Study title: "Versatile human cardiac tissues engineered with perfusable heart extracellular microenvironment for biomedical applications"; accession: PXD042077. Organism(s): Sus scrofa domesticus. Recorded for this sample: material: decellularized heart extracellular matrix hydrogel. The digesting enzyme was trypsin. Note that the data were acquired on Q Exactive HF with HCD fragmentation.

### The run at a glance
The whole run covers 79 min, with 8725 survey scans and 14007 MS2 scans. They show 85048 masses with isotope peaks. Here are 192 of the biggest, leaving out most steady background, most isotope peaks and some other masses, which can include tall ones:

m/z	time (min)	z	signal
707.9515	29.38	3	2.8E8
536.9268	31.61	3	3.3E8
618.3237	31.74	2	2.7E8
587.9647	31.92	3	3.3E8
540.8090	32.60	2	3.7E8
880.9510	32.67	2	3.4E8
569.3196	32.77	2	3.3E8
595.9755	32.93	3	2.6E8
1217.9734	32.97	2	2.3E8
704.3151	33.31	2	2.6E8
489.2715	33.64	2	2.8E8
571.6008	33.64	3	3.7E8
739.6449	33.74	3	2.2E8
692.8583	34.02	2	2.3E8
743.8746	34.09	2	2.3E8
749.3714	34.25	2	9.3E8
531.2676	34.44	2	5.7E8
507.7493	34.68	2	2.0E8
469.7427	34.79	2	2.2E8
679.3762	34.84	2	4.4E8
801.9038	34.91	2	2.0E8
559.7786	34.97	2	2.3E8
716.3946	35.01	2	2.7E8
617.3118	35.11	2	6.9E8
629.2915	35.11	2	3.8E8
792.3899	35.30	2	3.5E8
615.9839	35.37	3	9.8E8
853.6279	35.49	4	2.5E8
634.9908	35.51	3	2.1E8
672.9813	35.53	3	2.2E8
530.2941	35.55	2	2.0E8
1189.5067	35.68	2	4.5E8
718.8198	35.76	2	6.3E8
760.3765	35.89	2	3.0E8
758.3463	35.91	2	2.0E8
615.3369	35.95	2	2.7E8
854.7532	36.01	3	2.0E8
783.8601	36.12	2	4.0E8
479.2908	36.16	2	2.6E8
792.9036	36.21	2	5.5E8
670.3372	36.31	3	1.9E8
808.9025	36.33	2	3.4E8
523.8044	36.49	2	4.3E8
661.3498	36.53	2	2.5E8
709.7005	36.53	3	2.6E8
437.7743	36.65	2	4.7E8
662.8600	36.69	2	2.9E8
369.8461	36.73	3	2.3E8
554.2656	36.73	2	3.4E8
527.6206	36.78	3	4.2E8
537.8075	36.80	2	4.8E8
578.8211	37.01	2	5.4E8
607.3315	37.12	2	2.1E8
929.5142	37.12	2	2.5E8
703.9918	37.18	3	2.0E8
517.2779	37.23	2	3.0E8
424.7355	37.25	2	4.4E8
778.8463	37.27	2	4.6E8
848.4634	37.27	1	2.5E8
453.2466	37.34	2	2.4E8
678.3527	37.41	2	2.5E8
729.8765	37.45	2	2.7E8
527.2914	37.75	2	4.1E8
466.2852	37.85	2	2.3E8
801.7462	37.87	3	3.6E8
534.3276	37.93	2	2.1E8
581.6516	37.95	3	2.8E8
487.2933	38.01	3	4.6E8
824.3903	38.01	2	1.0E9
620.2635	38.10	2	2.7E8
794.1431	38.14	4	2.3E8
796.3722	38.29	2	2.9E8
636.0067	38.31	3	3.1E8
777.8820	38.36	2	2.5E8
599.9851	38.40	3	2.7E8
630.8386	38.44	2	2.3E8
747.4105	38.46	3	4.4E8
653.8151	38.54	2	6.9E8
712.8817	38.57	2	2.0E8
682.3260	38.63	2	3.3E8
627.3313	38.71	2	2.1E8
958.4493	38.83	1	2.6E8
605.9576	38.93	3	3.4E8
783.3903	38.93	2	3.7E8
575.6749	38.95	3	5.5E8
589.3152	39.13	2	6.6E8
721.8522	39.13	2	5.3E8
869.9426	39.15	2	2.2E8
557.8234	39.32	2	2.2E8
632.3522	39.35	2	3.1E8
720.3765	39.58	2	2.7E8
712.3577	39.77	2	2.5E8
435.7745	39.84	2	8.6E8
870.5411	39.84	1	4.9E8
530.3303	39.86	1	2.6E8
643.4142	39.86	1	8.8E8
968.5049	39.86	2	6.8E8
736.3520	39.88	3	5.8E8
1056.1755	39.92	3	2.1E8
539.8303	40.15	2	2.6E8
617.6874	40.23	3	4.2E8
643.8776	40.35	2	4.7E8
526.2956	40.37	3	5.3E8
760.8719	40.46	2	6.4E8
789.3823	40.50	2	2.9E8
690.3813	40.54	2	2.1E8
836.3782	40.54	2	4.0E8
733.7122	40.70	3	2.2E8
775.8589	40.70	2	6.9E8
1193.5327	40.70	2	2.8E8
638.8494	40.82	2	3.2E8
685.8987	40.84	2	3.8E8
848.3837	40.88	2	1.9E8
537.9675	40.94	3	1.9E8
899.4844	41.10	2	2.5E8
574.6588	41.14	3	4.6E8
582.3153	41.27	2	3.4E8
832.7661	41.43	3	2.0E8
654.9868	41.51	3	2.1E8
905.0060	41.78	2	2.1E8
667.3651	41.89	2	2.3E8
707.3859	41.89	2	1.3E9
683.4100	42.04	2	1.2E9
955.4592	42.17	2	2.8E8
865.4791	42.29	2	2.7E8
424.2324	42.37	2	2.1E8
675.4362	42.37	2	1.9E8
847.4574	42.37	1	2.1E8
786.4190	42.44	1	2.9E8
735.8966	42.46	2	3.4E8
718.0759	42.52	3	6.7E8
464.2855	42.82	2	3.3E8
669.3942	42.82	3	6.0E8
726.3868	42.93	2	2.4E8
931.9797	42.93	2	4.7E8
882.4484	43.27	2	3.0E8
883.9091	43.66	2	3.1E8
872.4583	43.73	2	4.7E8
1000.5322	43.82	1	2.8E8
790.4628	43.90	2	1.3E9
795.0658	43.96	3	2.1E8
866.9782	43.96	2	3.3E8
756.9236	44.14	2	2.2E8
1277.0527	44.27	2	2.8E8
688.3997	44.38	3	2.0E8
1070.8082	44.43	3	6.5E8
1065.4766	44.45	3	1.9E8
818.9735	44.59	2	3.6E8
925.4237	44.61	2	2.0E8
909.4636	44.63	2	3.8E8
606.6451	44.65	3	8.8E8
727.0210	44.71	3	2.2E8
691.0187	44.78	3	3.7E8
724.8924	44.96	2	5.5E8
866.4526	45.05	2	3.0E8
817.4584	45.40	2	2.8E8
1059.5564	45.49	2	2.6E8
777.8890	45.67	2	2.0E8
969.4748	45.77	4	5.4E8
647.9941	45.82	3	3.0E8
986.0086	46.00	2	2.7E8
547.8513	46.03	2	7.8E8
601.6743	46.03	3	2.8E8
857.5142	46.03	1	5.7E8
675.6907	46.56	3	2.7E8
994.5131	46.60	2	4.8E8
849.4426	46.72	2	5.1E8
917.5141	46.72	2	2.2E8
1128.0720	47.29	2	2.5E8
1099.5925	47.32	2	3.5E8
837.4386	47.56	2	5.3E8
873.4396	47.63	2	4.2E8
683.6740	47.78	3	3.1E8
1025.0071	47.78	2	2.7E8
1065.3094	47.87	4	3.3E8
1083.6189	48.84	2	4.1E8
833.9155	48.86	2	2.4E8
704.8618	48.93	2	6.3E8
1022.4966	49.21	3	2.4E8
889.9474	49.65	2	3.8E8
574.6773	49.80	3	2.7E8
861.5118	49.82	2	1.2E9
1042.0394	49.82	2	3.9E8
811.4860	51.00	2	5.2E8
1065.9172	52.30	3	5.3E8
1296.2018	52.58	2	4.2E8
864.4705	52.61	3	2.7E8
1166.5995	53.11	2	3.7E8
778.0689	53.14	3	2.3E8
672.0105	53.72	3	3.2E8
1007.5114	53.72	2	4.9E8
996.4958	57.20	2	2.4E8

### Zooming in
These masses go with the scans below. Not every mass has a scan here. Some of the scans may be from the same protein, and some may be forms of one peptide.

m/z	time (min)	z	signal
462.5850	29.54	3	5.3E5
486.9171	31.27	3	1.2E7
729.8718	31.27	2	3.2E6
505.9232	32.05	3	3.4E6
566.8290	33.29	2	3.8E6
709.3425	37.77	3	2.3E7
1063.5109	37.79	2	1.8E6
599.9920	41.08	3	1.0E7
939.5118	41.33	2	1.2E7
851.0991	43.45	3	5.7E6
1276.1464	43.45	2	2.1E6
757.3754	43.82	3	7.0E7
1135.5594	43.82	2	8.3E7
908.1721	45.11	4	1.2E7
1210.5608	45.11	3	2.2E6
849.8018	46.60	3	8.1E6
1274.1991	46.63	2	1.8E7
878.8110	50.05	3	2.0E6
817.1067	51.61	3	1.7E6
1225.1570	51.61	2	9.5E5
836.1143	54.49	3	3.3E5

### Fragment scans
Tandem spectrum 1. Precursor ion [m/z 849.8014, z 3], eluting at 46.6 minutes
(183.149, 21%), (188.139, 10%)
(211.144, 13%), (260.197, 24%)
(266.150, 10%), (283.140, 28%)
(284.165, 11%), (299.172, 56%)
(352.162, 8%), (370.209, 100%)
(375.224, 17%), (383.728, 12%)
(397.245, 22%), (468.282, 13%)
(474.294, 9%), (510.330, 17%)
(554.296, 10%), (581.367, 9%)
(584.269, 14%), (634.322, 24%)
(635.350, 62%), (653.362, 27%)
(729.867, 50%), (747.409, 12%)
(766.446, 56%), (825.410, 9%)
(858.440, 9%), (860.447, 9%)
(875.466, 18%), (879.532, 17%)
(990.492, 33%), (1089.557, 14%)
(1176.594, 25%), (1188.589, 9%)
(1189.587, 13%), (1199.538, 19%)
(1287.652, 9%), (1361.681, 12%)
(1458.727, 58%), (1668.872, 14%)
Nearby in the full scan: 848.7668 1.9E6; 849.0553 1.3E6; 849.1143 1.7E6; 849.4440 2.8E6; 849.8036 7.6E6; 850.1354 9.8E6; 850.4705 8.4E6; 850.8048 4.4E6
Peptide call: (cam)-IQAPSVILPLPGQSVDQLC(cam)VDLK
Match probability: 0.75
Could also be: anything else (confidence 0.25)
Protein: Inter-alpha-trypsin inhibitor heavy chain H4 isoform 1 (A0A480IL91), if the peptide is right
Matched peaks: 260.197 y2 +LK; 375.224 y3 +D; 474.294 y4 +V; 634.322 y5 +C(cam); 747.409 y6 +L; 875.466 y7 +Q; 990.492 y8 +D; 1089.557 y9 +V; 1176.594 y10 +S; 1361.681 y12 +GQ; 1458.727 y13 +P; 729.867 y13²⁺; 1668.872 y15 +PL; 299.172 b2 +(cam)-IQ; 370.209 b3 +A; 554.296 b5 +PS; 653.362 b6 +V; 766.446 b7 +I; 879.532 b8 +L; 858.440 y7-NH3; 635.350 b6-H2O; 183.149 LP-CO internal; 211.144 LP internal; 283.140 PGQ internal; 397.245 PSVI internal; 510.330 PSVIL internal; 584.269 PGQSVD internal

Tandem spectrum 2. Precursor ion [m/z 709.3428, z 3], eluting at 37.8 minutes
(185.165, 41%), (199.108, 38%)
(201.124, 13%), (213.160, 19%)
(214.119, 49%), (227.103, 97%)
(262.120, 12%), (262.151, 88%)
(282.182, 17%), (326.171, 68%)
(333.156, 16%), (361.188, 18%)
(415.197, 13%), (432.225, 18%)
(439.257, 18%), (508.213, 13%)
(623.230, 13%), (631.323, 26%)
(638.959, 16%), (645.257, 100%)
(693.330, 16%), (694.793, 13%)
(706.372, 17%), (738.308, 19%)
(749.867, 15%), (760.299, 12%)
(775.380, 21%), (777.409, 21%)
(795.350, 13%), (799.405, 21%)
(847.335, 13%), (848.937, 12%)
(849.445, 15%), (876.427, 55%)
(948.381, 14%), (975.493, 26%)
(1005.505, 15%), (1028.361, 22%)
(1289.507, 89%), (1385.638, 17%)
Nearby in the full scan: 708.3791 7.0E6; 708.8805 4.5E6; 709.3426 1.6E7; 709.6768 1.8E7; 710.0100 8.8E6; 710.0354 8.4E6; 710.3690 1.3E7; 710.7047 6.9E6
Peptide call: VLPEVLSVPDETSHDMDSR
Match probability: 0.99
Could also be: n/a
Protein: Inter-alpha-trypsin inhibitor heavy chain H4 isoform 1 (A0A480IL91)
Matched peaks: 262.151 y2 +SR; 508.213 y4 +MD; 760.299 y6 +HD; 847.335 y7 +S; 948.381 y8 +T; 1289.507 y11 +PDE; 645.257 y11²⁺; 694.793 y12²⁺ +V; 738.308 y13²⁺ +S; 213.160 b2 +VL; 439.257 b4 +PE; 185.165 a2; 326.171 PEV internal
Likely interfering peptide: VNFAVVITDGHVTGSPC(cam)GGIK, charge 3, m/z 710.04; its peaks: 214.119 b2; 361.188 b3; 432.225 b4; 631.323 y6; 775.380 y8; 876.427 y9; 975.493 y10

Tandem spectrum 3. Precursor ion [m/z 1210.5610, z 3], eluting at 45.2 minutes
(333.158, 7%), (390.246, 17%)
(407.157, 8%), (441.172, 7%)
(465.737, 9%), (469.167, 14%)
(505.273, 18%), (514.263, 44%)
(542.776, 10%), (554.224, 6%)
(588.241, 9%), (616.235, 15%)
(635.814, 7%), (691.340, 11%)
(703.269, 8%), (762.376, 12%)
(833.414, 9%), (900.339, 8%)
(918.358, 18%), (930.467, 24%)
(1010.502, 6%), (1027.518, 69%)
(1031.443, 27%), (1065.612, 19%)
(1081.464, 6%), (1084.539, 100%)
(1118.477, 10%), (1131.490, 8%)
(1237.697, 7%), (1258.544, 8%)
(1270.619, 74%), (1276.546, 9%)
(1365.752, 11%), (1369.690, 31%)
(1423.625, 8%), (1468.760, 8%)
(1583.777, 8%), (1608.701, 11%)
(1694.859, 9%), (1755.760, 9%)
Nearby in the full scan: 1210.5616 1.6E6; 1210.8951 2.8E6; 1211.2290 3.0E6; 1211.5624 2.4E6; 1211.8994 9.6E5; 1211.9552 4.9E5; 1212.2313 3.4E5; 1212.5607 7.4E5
Peptide call: DTDHFSSQISGTFGQFYQDVVWGPPAAADDSKR
Match probability: 0.99
Could also be: n/a
Protein: Inter-alpha-trypsin inhibitor heavy chain H4 isoform 1 (A0A480IL91)
Matched peaks: 390.246 y3 +SKR; 505.273 y4 +D; 691.340 y6 +AD; 762.376 y7 +A; 833.414 y8 +A; 930.467 y9 +P; 465.737 y9²⁺; 1027.518 y10 +P; 514.263 y10²⁺; 1084.539 y11 +G; 542.776 y11²⁺; 1270.619 y12 +W; 635.814 y12²⁺; 1369.690 y13 +V; 1468.760 y14 +V; 1583.777 y15 +D; 469.167 b4; 616.235 b5 +F; 703.269 b6 +S; 918.358 b8 +SQ; 1031.443 b9 +I; 1118.477 b10 +S; 1276.546 b12 +GT; 1423.625 b13 +F; 1608.701 b15 +GQ; 1755.760 b16 +F; 1081.464 b19²⁺ +YQD; 1010.502 y10-NH3; 900.339 b8-H2O; 1258.544 b12-H2O; 441.172 a4; 588.241 a5; 333.158 FGQ internal; 407.157 YQD internal; 554.224 FYQD internal

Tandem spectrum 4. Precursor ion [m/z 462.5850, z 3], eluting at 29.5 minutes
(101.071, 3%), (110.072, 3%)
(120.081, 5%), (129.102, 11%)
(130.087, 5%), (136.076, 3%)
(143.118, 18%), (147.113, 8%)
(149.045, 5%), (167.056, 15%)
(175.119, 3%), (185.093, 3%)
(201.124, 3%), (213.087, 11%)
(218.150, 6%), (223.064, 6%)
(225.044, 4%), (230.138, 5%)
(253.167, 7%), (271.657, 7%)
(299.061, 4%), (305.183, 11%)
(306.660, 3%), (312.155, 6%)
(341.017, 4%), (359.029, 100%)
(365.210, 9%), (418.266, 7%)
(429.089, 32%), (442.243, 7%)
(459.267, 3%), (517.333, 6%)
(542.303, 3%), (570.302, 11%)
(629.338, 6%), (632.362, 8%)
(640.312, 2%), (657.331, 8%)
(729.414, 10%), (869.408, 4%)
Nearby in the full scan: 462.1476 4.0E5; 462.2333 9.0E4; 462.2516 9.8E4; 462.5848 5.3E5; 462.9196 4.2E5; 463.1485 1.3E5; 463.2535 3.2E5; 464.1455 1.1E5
Peptide call: (cam)-LRDQSPDVLSAK
Match probability: 0.65
Could also be: LRD(cam)QSPDVLSAK (confidence 0.05); anything else (confidence 0.30)
Protein: Inter-alpha-trypsin inhibitor heavy chain H4 isoform 1 (A0A480IL91), if the peptide is right
Matched peaks (top candidate): 147.113 y1 +K; 218.150 y2 +A; 305.183 y3 +S; 418.266 y4 +L; 517.333 y5 +V; 632.362 y6 +D; 729.414 y7 +P; 365.210 y7²⁺; 442.243 b3 +(cam)-LRD; 570.302 b4 +Q; 657.331 b5 +S; 869.408 b7 +PD; 129.102 y1-H2O; 130.087 y1-NH3; 201.124 y2-NH3; 640.312 b5-NH3; 143.118 a1; 542.303 a4; 629.338 a5; 312.155 PDV internal; 101.071 imm(Q)

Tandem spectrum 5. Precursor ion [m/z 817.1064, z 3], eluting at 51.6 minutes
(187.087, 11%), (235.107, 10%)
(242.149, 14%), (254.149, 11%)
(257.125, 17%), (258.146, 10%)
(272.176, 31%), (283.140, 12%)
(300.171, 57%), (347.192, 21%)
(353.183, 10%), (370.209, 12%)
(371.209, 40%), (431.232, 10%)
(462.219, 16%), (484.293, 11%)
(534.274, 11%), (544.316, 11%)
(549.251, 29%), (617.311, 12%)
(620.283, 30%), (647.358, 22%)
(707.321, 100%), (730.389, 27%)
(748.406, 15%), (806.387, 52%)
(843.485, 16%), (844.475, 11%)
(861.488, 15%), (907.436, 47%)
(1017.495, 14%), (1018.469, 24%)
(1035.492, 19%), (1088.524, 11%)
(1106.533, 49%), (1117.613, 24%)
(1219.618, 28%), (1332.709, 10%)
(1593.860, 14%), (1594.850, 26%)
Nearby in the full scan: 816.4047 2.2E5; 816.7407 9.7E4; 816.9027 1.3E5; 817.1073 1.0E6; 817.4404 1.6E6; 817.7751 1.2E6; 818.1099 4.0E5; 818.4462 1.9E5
Peptide call: LWAYLTIQQLLAQTVSASDAEK
Match probability: 0.99
Could also be: n/a
Protein: Inter-alpha-trypsin inhibitor heavy chain H4 isoform 1 (A0A480IL91)
Matched peaks: 347.192 y3 +AEK; 462.219 y4 +D; 549.251 y5 +S; 620.283 y6 +A; 707.321 y7 +S; 806.387 y8 +V; 907.436 y9 +T; 1035.492 y10 +Q; 1106.533 y11 +A; 1219.618 y12 +L; 1332.709 y13 +L; 300.171 b2 +LW; 371.209 b3 +A; 534.274 b4 +Y; 647.358 b5 +L; 748.406 b6 +T; 861.488 b7 +I; 1117.613 b9 +QQ; 258.146 y2-H2O; 1017.495 y10-H2O; 1018.469 y10-NH3; 1088.524 y11-H2O; 730.389 b6-H2O; 843.485 b7-H2O; 272.176 a2; 235.107 AY internal; 242.149 IQ internal; 257.125 QQ internal; 370.209 IQQ internal

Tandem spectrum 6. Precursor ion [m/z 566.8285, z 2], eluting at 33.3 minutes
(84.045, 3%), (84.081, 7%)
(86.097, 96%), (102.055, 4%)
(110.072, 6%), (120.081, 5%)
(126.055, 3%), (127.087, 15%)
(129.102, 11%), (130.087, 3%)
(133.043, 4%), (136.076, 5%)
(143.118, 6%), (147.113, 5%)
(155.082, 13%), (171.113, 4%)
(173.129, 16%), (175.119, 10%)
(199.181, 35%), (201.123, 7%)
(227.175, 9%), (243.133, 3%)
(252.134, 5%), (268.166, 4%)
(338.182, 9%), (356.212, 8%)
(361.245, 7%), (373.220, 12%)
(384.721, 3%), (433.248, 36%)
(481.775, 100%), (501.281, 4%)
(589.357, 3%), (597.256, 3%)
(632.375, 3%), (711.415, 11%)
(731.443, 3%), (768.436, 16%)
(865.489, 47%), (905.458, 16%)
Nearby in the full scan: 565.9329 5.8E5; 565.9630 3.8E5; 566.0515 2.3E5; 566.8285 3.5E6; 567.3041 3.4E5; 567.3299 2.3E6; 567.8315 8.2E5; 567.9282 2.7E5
Peptide call: LGPPGPLQPTR
Match probability: 0.99
Could also be: n/a
Protein: Inter-alpha-trypsin inhibitor heavy chain H4 isoform 1 (A0A480IL91)
Matched peaks: 175.119 y1 +R; 373.220 y3 +PT; 501.281 y4 +Q; 711.415 y6 +PL; 356.212 y6²⁺; 768.436 y7 +G; 384.721 y7²⁺; 865.489 y8 +P; 433.248 y8²⁺; 481.775 y9²⁺ +P; 171.113 b2 +LG; 268.166 b3 +P; 632.375 b7; 143.118 a2; 127.087 GP-CO internal; 155.082 GP internal; 252.134 GPP internal; 84.045 imm(Q-NH3); 86.097 imm(L/I)

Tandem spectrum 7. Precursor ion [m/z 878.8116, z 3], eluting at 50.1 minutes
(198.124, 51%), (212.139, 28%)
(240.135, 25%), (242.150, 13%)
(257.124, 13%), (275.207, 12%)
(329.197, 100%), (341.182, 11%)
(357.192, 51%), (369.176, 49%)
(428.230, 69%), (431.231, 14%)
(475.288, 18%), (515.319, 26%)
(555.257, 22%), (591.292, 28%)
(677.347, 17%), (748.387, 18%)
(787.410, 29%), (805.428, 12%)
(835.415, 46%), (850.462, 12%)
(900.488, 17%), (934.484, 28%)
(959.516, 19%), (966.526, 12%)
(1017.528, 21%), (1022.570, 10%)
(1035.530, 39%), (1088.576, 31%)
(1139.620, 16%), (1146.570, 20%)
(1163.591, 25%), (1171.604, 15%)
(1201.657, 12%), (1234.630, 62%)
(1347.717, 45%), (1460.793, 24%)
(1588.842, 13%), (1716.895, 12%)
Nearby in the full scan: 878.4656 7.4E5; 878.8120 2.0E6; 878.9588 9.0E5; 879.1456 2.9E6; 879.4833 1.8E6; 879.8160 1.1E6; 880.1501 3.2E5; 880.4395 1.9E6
Peptide call: (cam)-LWAYLTIQQLLAQTVSASDAEKK
Match probability: 0.70
Could also be: anything else (confidence 0.30)
Protein: Inter-alpha-trypsin inhibitor heavy chain H4 isoform 1 (A0A480IL91), if the peptide is right
Matched peaks: 275.207 y2 +KK; 475.288 y4 +AE; 677.347 y6 +SD; 748.387 y7 +A; 835.415 y8 +S; 934.484 y9 +V; 1035.530 y10 +T; 1163.591 y11 +Q; 1234.630 y12 +A; 1347.717 y13 +L; 1460.793 y14 +L; 1588.842 y15 +Q; 1022.570 y19²⁺; 1139.620 y21²⁺ +AY; 357.192 b2 +(cam)-LW; 428.230 b3 +A; 591.292 b4 +Y; 805.428 b6 +LT; 1017.528 y10-H2O; 1146.570 y11-NH3; 787.410 b6-H2O; 329.197 a2; 242.150 IQ internal; 257.124 QQ internal

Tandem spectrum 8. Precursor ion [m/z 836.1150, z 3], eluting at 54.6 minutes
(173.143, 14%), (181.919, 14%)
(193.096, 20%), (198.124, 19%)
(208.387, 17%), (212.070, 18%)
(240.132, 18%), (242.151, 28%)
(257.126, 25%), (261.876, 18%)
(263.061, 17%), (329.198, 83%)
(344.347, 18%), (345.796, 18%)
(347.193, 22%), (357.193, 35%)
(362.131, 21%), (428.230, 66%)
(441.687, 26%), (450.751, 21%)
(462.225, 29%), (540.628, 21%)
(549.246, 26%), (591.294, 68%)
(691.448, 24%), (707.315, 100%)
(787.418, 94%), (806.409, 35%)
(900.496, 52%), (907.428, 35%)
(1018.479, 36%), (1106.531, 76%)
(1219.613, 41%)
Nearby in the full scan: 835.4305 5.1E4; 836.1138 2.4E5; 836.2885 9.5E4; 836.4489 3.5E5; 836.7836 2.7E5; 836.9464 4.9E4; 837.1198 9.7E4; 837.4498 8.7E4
Peptide call: (cam)-LWAYLTIQQLLAQTVSASDAEK
Match probability: 0.40
Could also be: anything else (confidence 0.60)
Protein: Inter-alpha-trypsin inhibitor heavy chain H4 isoform 1 (A0A480IL91), if the peptide is right
Matched peaks: 347.193 y3 +AEK; 462.225 y4 +D; 549.246 y5 +S; 707.315 y7 +SA; 907.428 y9 +TV; 1106.531 y11 +AQ; 1219.613 y12 +L; 357.193 b2 +(cam)-LW; 428.230 b3 +A; 591.294 b4 +Y; 1018.479 y10-NH3; 787.418 b6-H2O; 900.496 b7-H2O; 329.198 a2; 242.151 IQ internal; 257.126 QQ internal

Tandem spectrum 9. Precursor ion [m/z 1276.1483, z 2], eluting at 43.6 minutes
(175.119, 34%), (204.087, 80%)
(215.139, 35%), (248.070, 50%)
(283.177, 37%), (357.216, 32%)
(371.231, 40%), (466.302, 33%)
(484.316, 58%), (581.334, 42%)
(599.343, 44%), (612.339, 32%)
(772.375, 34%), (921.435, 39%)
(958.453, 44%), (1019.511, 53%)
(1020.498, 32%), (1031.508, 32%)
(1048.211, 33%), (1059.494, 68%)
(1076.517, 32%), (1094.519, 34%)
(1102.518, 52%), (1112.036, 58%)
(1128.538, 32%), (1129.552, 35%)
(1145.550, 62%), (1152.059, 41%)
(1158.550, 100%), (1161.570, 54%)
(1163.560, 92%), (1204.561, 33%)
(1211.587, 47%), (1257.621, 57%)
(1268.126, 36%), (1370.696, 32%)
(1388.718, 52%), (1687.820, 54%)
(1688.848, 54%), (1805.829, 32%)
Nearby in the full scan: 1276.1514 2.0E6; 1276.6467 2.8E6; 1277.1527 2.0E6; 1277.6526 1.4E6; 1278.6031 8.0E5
Peptide call: ELKLDYQEGSPGKEISC(cam)WTVVL
Match probability: 0.90
Could also be: n/a
Protein: Inter-alpha-trypsin inhibitor heavy chain H4 isoform 1 (A0A480IL91)
Matched peaks: 1388.718 y12; 371.231 b3 +ELK; 484.316 b4 +L; 599.343 b5 +D; 1019.511 b8 +YQE; 1076.517 b9 +G; 1163.560 b10 +S; 1370.696 y12-H2O; 466.302 b4-H2O; 581.334 b5-H2O; 1059.494 b9-NH3; 1145.550 b10-H2O; 1102.518 b19-H2O²⁺; 1152.059 b20-H2O²⁺; 215.139 a2; 248.070 SC(cam) internal; 283.177 PGK internal; 357.216 KLD internal; 612.339 PGKEIS internal

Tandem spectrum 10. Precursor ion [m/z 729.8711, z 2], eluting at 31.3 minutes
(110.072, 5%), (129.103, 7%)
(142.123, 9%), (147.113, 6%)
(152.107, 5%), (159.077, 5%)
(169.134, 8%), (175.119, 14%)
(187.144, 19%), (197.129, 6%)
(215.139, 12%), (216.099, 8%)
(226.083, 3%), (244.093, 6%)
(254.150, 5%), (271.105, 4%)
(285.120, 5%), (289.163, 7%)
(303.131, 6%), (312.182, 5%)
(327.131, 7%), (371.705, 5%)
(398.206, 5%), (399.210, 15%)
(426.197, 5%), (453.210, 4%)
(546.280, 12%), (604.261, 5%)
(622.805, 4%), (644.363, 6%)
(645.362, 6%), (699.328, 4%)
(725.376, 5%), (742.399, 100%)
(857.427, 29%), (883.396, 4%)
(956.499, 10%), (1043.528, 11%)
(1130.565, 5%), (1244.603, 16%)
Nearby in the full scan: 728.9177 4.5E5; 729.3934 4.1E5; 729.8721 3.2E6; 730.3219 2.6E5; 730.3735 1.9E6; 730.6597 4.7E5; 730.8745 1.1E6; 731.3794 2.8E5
Peptide call: LTGGSSVDPVFSHR
Match probability: 0.99
Could also be: n/a
Protein: Inter-alpha-trypsin inhibitor heavy chain H4 isoform 1 (A0A480IL91)
Matched peaks: 175.119 y1 +R; 312.182 y2 +H; 399.210 y3 +S; 546.280 y4 +F; 742.399 y6 +PV; 857.427 y7 +D; 956.499 y8 +V; 1043.528 y9 +S; 1130.565 y10 +S; 1244.603 y12 +GG; 622.805 y12²⁺; 215.139 b2 +LT; 725.376 y6-NH3; 197.129 b2-H2O; 254.150 b3-H2O; 398.206 b5-H2O; 699.328 b8-H2O; 187.144 a2; 159.077 TG internal; 216.099 TGG internal; 303.131 TGGS internal; 110.072 imm(H)

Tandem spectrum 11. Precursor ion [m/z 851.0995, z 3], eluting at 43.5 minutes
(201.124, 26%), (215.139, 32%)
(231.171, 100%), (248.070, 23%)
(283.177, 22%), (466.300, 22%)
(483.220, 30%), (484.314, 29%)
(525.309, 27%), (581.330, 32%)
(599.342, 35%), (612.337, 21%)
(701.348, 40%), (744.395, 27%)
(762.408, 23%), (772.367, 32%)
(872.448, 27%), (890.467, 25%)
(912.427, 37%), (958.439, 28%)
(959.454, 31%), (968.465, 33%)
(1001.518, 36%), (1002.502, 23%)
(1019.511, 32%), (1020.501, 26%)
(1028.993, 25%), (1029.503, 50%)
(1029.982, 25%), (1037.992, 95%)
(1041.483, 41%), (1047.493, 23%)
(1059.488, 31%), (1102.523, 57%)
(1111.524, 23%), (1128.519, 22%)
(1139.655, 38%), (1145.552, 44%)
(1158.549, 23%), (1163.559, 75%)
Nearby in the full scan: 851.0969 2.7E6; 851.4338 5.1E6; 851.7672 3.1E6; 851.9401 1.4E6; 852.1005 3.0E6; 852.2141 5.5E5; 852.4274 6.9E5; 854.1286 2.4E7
The same neutral mass as scan 9, in a different charge state and at about the same time. Shared peaks include that scan's b4, b5, b8 and b10.
Peptide call: ELKLDYQEGSPGKEISC(cam)WTVVL
Match probability: 0.90
Could also be: n/a
Protein: Inter-alpha-trypsin inhibitor heavy chain H4 isoform 1 (A0A480IL91)
Matched peaks: 231.171 y2 +VL; 484.314 b4; 599.342 b5 +D; 762.408 b6 +Y; 890.467 b7 +Q; 1019.511 b8 +E; 1163.559 b10 +GS; 1111.524 b19²⁺; 968.465 y17-NH3²⁺; 466.300 b4-H2O; 581.330 b5-H2O; 744.395 b6-H2O; 872.448 b7-H2O; 1059.488 b9-NH3; 1145.552 b10-H2O; 959.454 b17-NH3²⁺; 1102.523 b19-H2O²⁺; 215.139 a2; 201.124 IS internal; 248.070 SC(cam) internal; 283.177 PGK internal; 525.309 PGKEI internal; 612.337 PGKEIS internal

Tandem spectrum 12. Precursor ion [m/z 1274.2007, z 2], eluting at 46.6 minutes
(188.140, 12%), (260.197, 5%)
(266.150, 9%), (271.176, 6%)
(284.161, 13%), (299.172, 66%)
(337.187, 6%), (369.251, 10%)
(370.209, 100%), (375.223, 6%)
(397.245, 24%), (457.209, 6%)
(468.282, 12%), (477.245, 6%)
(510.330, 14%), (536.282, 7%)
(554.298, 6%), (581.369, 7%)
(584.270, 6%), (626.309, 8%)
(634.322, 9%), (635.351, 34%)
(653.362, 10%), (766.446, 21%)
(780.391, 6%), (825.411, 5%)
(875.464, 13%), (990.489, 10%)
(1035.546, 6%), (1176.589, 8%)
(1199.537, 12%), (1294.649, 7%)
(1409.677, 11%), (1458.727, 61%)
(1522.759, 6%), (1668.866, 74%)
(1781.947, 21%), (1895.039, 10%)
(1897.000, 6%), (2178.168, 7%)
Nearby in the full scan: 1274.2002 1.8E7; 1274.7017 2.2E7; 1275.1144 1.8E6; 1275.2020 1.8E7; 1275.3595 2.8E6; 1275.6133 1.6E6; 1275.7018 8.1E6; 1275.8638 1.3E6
Peptide call: (cam)-IQAPSVILPLPGQSVDQLC(cam)VDLK
Match probability: 0.75
Could also be: anything else (confidence 0.25)
Protein: Inter-alpha-trypsin inhibitor heavy chain H4 isoform 1 (A0A480IL91), if the peptide is right
Matched peaks: 260.197 y2 +LK; 375.223 y3 +D; 634.322 y5 +C(cam)V; 875.464 y7 +QL; 990.489 y8 +D; 1176.589 y10 +SV; 1458.727 y13 +PGQ; 1668.866 y15 +PL; 1781.947 y16 +L; 1895.039 y17 +I; 2178.168 y20 +PSV; 299.172 b2 +(cam)-IQ; 370.209 b3 +A; 554.298 b5 +PS; 653.362 b6 +V; 766.446 b7 +I; 536.282 b5-H2O; 635.351 b6-H2O; 271.176 a2; 266.150 PSV-H2O internal; 284.161 PSV internal; 397.245 PSVI internal; 510.330 PSVIL internal; 584.270 PGQSVD internal

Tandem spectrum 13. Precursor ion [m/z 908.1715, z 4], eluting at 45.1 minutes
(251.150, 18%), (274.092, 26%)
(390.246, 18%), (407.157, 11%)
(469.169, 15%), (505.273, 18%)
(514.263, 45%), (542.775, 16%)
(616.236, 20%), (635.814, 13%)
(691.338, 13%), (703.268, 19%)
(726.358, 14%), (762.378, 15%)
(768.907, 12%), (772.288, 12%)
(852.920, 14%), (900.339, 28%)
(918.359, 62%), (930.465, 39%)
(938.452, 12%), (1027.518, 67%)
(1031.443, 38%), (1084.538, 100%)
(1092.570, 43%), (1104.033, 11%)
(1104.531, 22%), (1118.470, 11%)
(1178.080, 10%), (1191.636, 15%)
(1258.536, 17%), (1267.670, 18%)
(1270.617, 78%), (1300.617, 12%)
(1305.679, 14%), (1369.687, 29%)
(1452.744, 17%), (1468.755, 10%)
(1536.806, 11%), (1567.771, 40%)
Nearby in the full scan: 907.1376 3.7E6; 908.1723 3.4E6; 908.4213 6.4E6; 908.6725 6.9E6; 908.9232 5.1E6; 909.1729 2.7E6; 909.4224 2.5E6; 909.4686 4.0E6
The same neutral mass as scan 3, in a different charge state and at about the same time. The peaks in common include scan 3's y10, y10²⁺, y11, y11²⁺, y12, y12²⁺, y13 and y14.
Peptide call: DTDHFSSQISGTFGQFYQDVVWGPPAAADDSKR
Match probability: 0.99
Could also be: n/a
Protein: Inter-alpha-trypsin inhibitor heavy chain H4 isoform 1 (A0A480IL91)
Matched peaks: 390.246 y3 +SKR; 505.273 y4 +D; 691.338 y6 +AD; 762.378 y7 +A; 930.465 y9 +PA; 1027.518 y10 +P; 514.263 y10²⁺; 1084.538 y11 +G; 542.775 y11²⁺; 1270.617 y12 +W; 635.814 y12²⁺; 1369.687 y13 +V; 1468.755 y14 +V; 1104.033 y20²⁺; 469.169 b4; 616.236 b5 +F; 703.268 b6 +S; 918.359 b8 +SQ; 1031.443 b9 +I; 1118.470 b10 +S; 772.288 b7-H2O; 1258.536 b12-H2O; 407.157 YQD internal; 1104.531 y20²⁺ isotope

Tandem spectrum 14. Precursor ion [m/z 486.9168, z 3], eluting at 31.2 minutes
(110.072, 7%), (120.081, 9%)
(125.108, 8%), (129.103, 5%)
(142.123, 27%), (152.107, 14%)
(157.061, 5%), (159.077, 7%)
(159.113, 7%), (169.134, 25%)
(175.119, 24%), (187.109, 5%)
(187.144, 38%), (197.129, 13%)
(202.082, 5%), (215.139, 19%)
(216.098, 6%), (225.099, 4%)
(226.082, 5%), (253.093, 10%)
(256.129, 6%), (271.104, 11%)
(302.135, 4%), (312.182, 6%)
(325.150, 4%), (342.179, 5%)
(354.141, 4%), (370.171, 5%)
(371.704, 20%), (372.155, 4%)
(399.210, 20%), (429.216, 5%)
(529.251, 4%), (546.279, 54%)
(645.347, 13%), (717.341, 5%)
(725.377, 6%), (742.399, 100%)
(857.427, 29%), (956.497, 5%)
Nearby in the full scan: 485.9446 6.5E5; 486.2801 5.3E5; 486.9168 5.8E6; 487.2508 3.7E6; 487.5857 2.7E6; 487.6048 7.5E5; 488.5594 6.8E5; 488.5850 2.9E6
The same neutral mass as scan 10, in a different charge state and at about the same time. Recurring here: that scan's b2, y1, y3, y4, y6, y7 and y8.
Peptide call: LTGGSSVDPVFSHR
Match probability: 0.99
Could also be: n/a
Protein: Inter-alpha-trypsin inhibitor heavy chain H4 isoform 1 (A0A480IL91)
Matched peaks: 175.119 y1 +R; 399.210 y3 +SH; 546.279 y4 +F; 645.347 y5 +V; 742.399 y6 +P; 371.704 y6²⁺; 857.427 y7 +D; 429.216 y7²⁺; 956.497 y8 +V; 215.139 b2 +LT; 717.341 b8; 529.251 y4-NH3; 725.377 y6-NH3; 197.129 b2-H2O; 187.144 a2; 159.077 TG internal; 159.113 SV-CO internal; 187.109 SV internal; 202.082 GGS internal; 216.098 TGG internal; 225.099 SH internal; 302.135 SVD internal; 110.072 imm(H); 120.081 imm(F)

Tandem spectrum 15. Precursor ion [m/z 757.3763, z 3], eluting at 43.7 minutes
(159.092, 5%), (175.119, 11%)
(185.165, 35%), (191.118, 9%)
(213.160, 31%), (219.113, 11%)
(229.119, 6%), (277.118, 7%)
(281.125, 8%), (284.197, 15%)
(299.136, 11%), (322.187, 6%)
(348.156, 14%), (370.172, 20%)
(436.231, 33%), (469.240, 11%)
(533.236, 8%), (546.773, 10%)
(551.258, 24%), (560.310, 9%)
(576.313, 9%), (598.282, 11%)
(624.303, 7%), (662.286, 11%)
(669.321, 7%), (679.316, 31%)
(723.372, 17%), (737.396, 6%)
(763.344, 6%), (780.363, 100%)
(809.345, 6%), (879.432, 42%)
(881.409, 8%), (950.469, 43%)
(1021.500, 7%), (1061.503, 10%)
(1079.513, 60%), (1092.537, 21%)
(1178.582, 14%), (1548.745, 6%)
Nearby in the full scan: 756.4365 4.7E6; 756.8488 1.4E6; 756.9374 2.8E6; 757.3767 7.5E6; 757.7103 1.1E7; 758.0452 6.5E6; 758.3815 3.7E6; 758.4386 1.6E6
Peptide call: LVAFEYPSNAVEAVTQDNFR
Match probability: 0.99
Could also be: n/a
Protein: Inter-alpha-trypsin inhibitor heavy chain H4 isoform 1 (A0A480IL91)
Matched peaks: 175.119 y1 +R; 322.187 y2 +F; 436.231 y3 +N; 551.258 y4 +D; 679.316 y5 +Q; 780.363 y6 +T; 879.432 y7 +V; 950.469 y8 +A; 1079.513 y9 +E; 1178.582 y10 +V; 213.160 b2 +LV; 284.197 b3 +A; 560.310 b5 +FE; 723.372 b6 +Y; 1021.500 b9 +PSN; 1092.537 b10 +A; 662.286 y5-NH3; 763.344 y6-NH3; 1061.503 y9-H2O; 185.165 a2; 191.118 AF-CO internal; 219.113 AF internal; 229.119 VE internal; 277.118 FE internal; 281.125 PSN-H2O internal; 299.136 PSN internal; 348.156 AFE internal; 370.172 PSNA internal; 469.240 PSNAV internal; 598.282 PSNAVE internal

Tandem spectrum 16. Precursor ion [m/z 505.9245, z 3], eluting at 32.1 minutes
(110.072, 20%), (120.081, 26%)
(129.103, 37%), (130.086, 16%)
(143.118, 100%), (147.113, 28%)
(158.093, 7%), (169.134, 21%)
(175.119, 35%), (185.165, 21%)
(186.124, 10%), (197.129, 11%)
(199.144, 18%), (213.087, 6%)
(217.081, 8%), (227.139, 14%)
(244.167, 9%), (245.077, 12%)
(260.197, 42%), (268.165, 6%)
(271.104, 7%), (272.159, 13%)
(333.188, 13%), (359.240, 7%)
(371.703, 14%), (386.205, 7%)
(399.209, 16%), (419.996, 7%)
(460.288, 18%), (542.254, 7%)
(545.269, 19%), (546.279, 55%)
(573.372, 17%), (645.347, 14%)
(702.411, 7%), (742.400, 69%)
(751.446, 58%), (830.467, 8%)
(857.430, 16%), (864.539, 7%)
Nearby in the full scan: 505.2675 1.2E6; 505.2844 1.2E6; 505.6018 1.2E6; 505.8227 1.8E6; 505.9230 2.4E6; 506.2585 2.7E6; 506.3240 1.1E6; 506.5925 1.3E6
Relative to scan 14, the neutral mass is about 57.02 Da heavier. The peaks in common include scan 14's y1, y3, y4, y5, y6, y6²⁺ and y7. Moved by the same mass: that scan's b2 to 272.159.
Peptide call: (cam)-LTGGSSVDPVFSHR
Match probability: 0.70
Could also be: anything else (confidence 0.30)
Protein: Inter-alpha-trypsin inhibitor heavy chain H4 isoform 1 (A0A480IL91), if the peptide is right
Matched peaks: 175.119 y1 +R; 399.209 y3 +SH; 546.279 y4 +F; 645.347 y5 +V; 742.400 y6 +P; 371.703 y6²⁺; 857.430 y7 +D; 272.159 b2 +(cam)-LT; 386.205 b4 +GG; 158.093 y1-NH3; 542.254 b6-H2O; 143.118 a1; 244.167 a2; 169.134 PV-CO internal; 197.129 PV internal; 213.087 DP internal; 110.072 imm(H); 120.081 imm(F)

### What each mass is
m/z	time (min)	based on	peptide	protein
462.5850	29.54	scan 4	(cam)-LRDQSPDVLSAK (uncertain)	Inter-alpha-trypsin inhibitor heavy chain H4 isoform 1 (A0A480IL91), if the peptide is right
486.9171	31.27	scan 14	LTGGSSVDPVFSHR	Inter-alpha-trypsin inhibitor heavy chain H4 isoform 1 (A0A480IL91)
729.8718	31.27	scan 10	LTGGSSVDPVFSHR	Inter-alpha-trypsin inhibitor heavy chain H4 isoform 1 (A0A480IL91)
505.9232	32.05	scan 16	(cam)-LTGGSSVDPVFSHR (uncertain)	Inter-alpha-trypsin inhibitor heavy chain H4 isoform 1 (A0A480IL91), if the peptide is right
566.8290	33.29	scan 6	LGPPGPLQPTR	Inter-alpha-trypsin inhibitor heavy chain H4 isoform 1 (A0A480IL91)
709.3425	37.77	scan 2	VLPEVLSVPDETSHDMDSR	Inter-alpha-trypsin inhibitor heavy chain H4 isoform 1 (A0A480IL91)
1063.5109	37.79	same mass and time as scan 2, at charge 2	VLPEVLSVPDETSHDMDSR	Inter-alpha-trypsin inhibitor heavy chain H4 isoform 1 (A0A480IL91)
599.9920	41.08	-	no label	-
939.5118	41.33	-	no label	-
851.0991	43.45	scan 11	ELKLDYQEGSPGKEISC(cam)WTVVL	Inter-alpha-trypsin inhibitor heavy chain H4 isoform 1 (A0A480IL91)
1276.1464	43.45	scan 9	ELKLDYQEGSPGKEISC(cam)WTVVL	Inter-alpha-trypsin inhibitor heavy chain H4 isoform 1 (A0A480IL91)
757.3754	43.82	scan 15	LVAFEYPSNAVEAVTQDNFR	Inter-alpha-trypsin inhibitor heavy chain H4 isoform 1 (A0A480IL91)
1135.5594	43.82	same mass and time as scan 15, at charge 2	LVAFEYPSNAVEAVTQDNFR	Inter-alpha-trypsin inhibitor heavy chain H4 isoform 1 (A0A480IL91)
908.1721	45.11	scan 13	DTDHFSSQISGTFGQFYQDVVWGPPAAADDSKR	Inter-alpha-trypsin inhibitor heavy chain H4 isoform 1 (A0A480IL91)
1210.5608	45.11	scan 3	DTDHFSSQISGTFGQFYQDVVWGPPAAADDSKR	Inter-alpha-trypsin inhibitor heavy chain H4 isoform 1 (A0A480IL91)
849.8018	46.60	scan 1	(cam)-IQAPSVILPLPGQSVDQLC(cam)VDLK (uncertain)	Inter-alpha-trypsin inhibitor heavy chain H4 isoform 1 (A0A480IL91), if the peptide is right
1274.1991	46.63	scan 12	(cam)-IQAPSVILPLPGQSVDQLC(cam)VDLK (uncertain)	Inter-alpha-trypsin inhibitor heavy chain H4 isoform 1 (A0A480IL91), if the peptide is right
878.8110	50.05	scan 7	(cam)-LWAYLTIQQLLAQTVSASDAEKK (uncertain)	Inter-alpha-trypsin inhibitor heavy chain H4 isoform 1 (A0A480IL91), if the peptide is right
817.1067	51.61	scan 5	LWAYLTIQQLLAQTVSASDAEK	Inter-alpha-trypsin inhibitor heavy chain H4 isoform 1 (A0A480IL91)
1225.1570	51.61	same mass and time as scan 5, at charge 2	LWAYLTIQQLLAQTVSASDAEK	Inter-alpha-trypsin inhibitor heavy chain H4 isoform 1 (A0A480IL91)
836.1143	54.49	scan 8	(cam)-LWAYLTIQQLLAQTVSASDAEK (only a guess)	Inter-alpha-trypsin inhibitor heavy chain H4 isoform 1 (A0A480IL91), if the peptide is right

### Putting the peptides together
- Scans 2, 3, 5, 6, 9, 10, 11, 13, 14 and 15: 7 peptides of Inter-alpha-trypsin inhibitor heavy chain H4 isoform 1 (A0A480IL91). These scans cover residues 464-483, 547-568, 637-650, 670-680, 693-711, 858-890 and 904-925 of its 925 residues. Scans 1, 4, 7, 8, 12 and 16 may belong here too.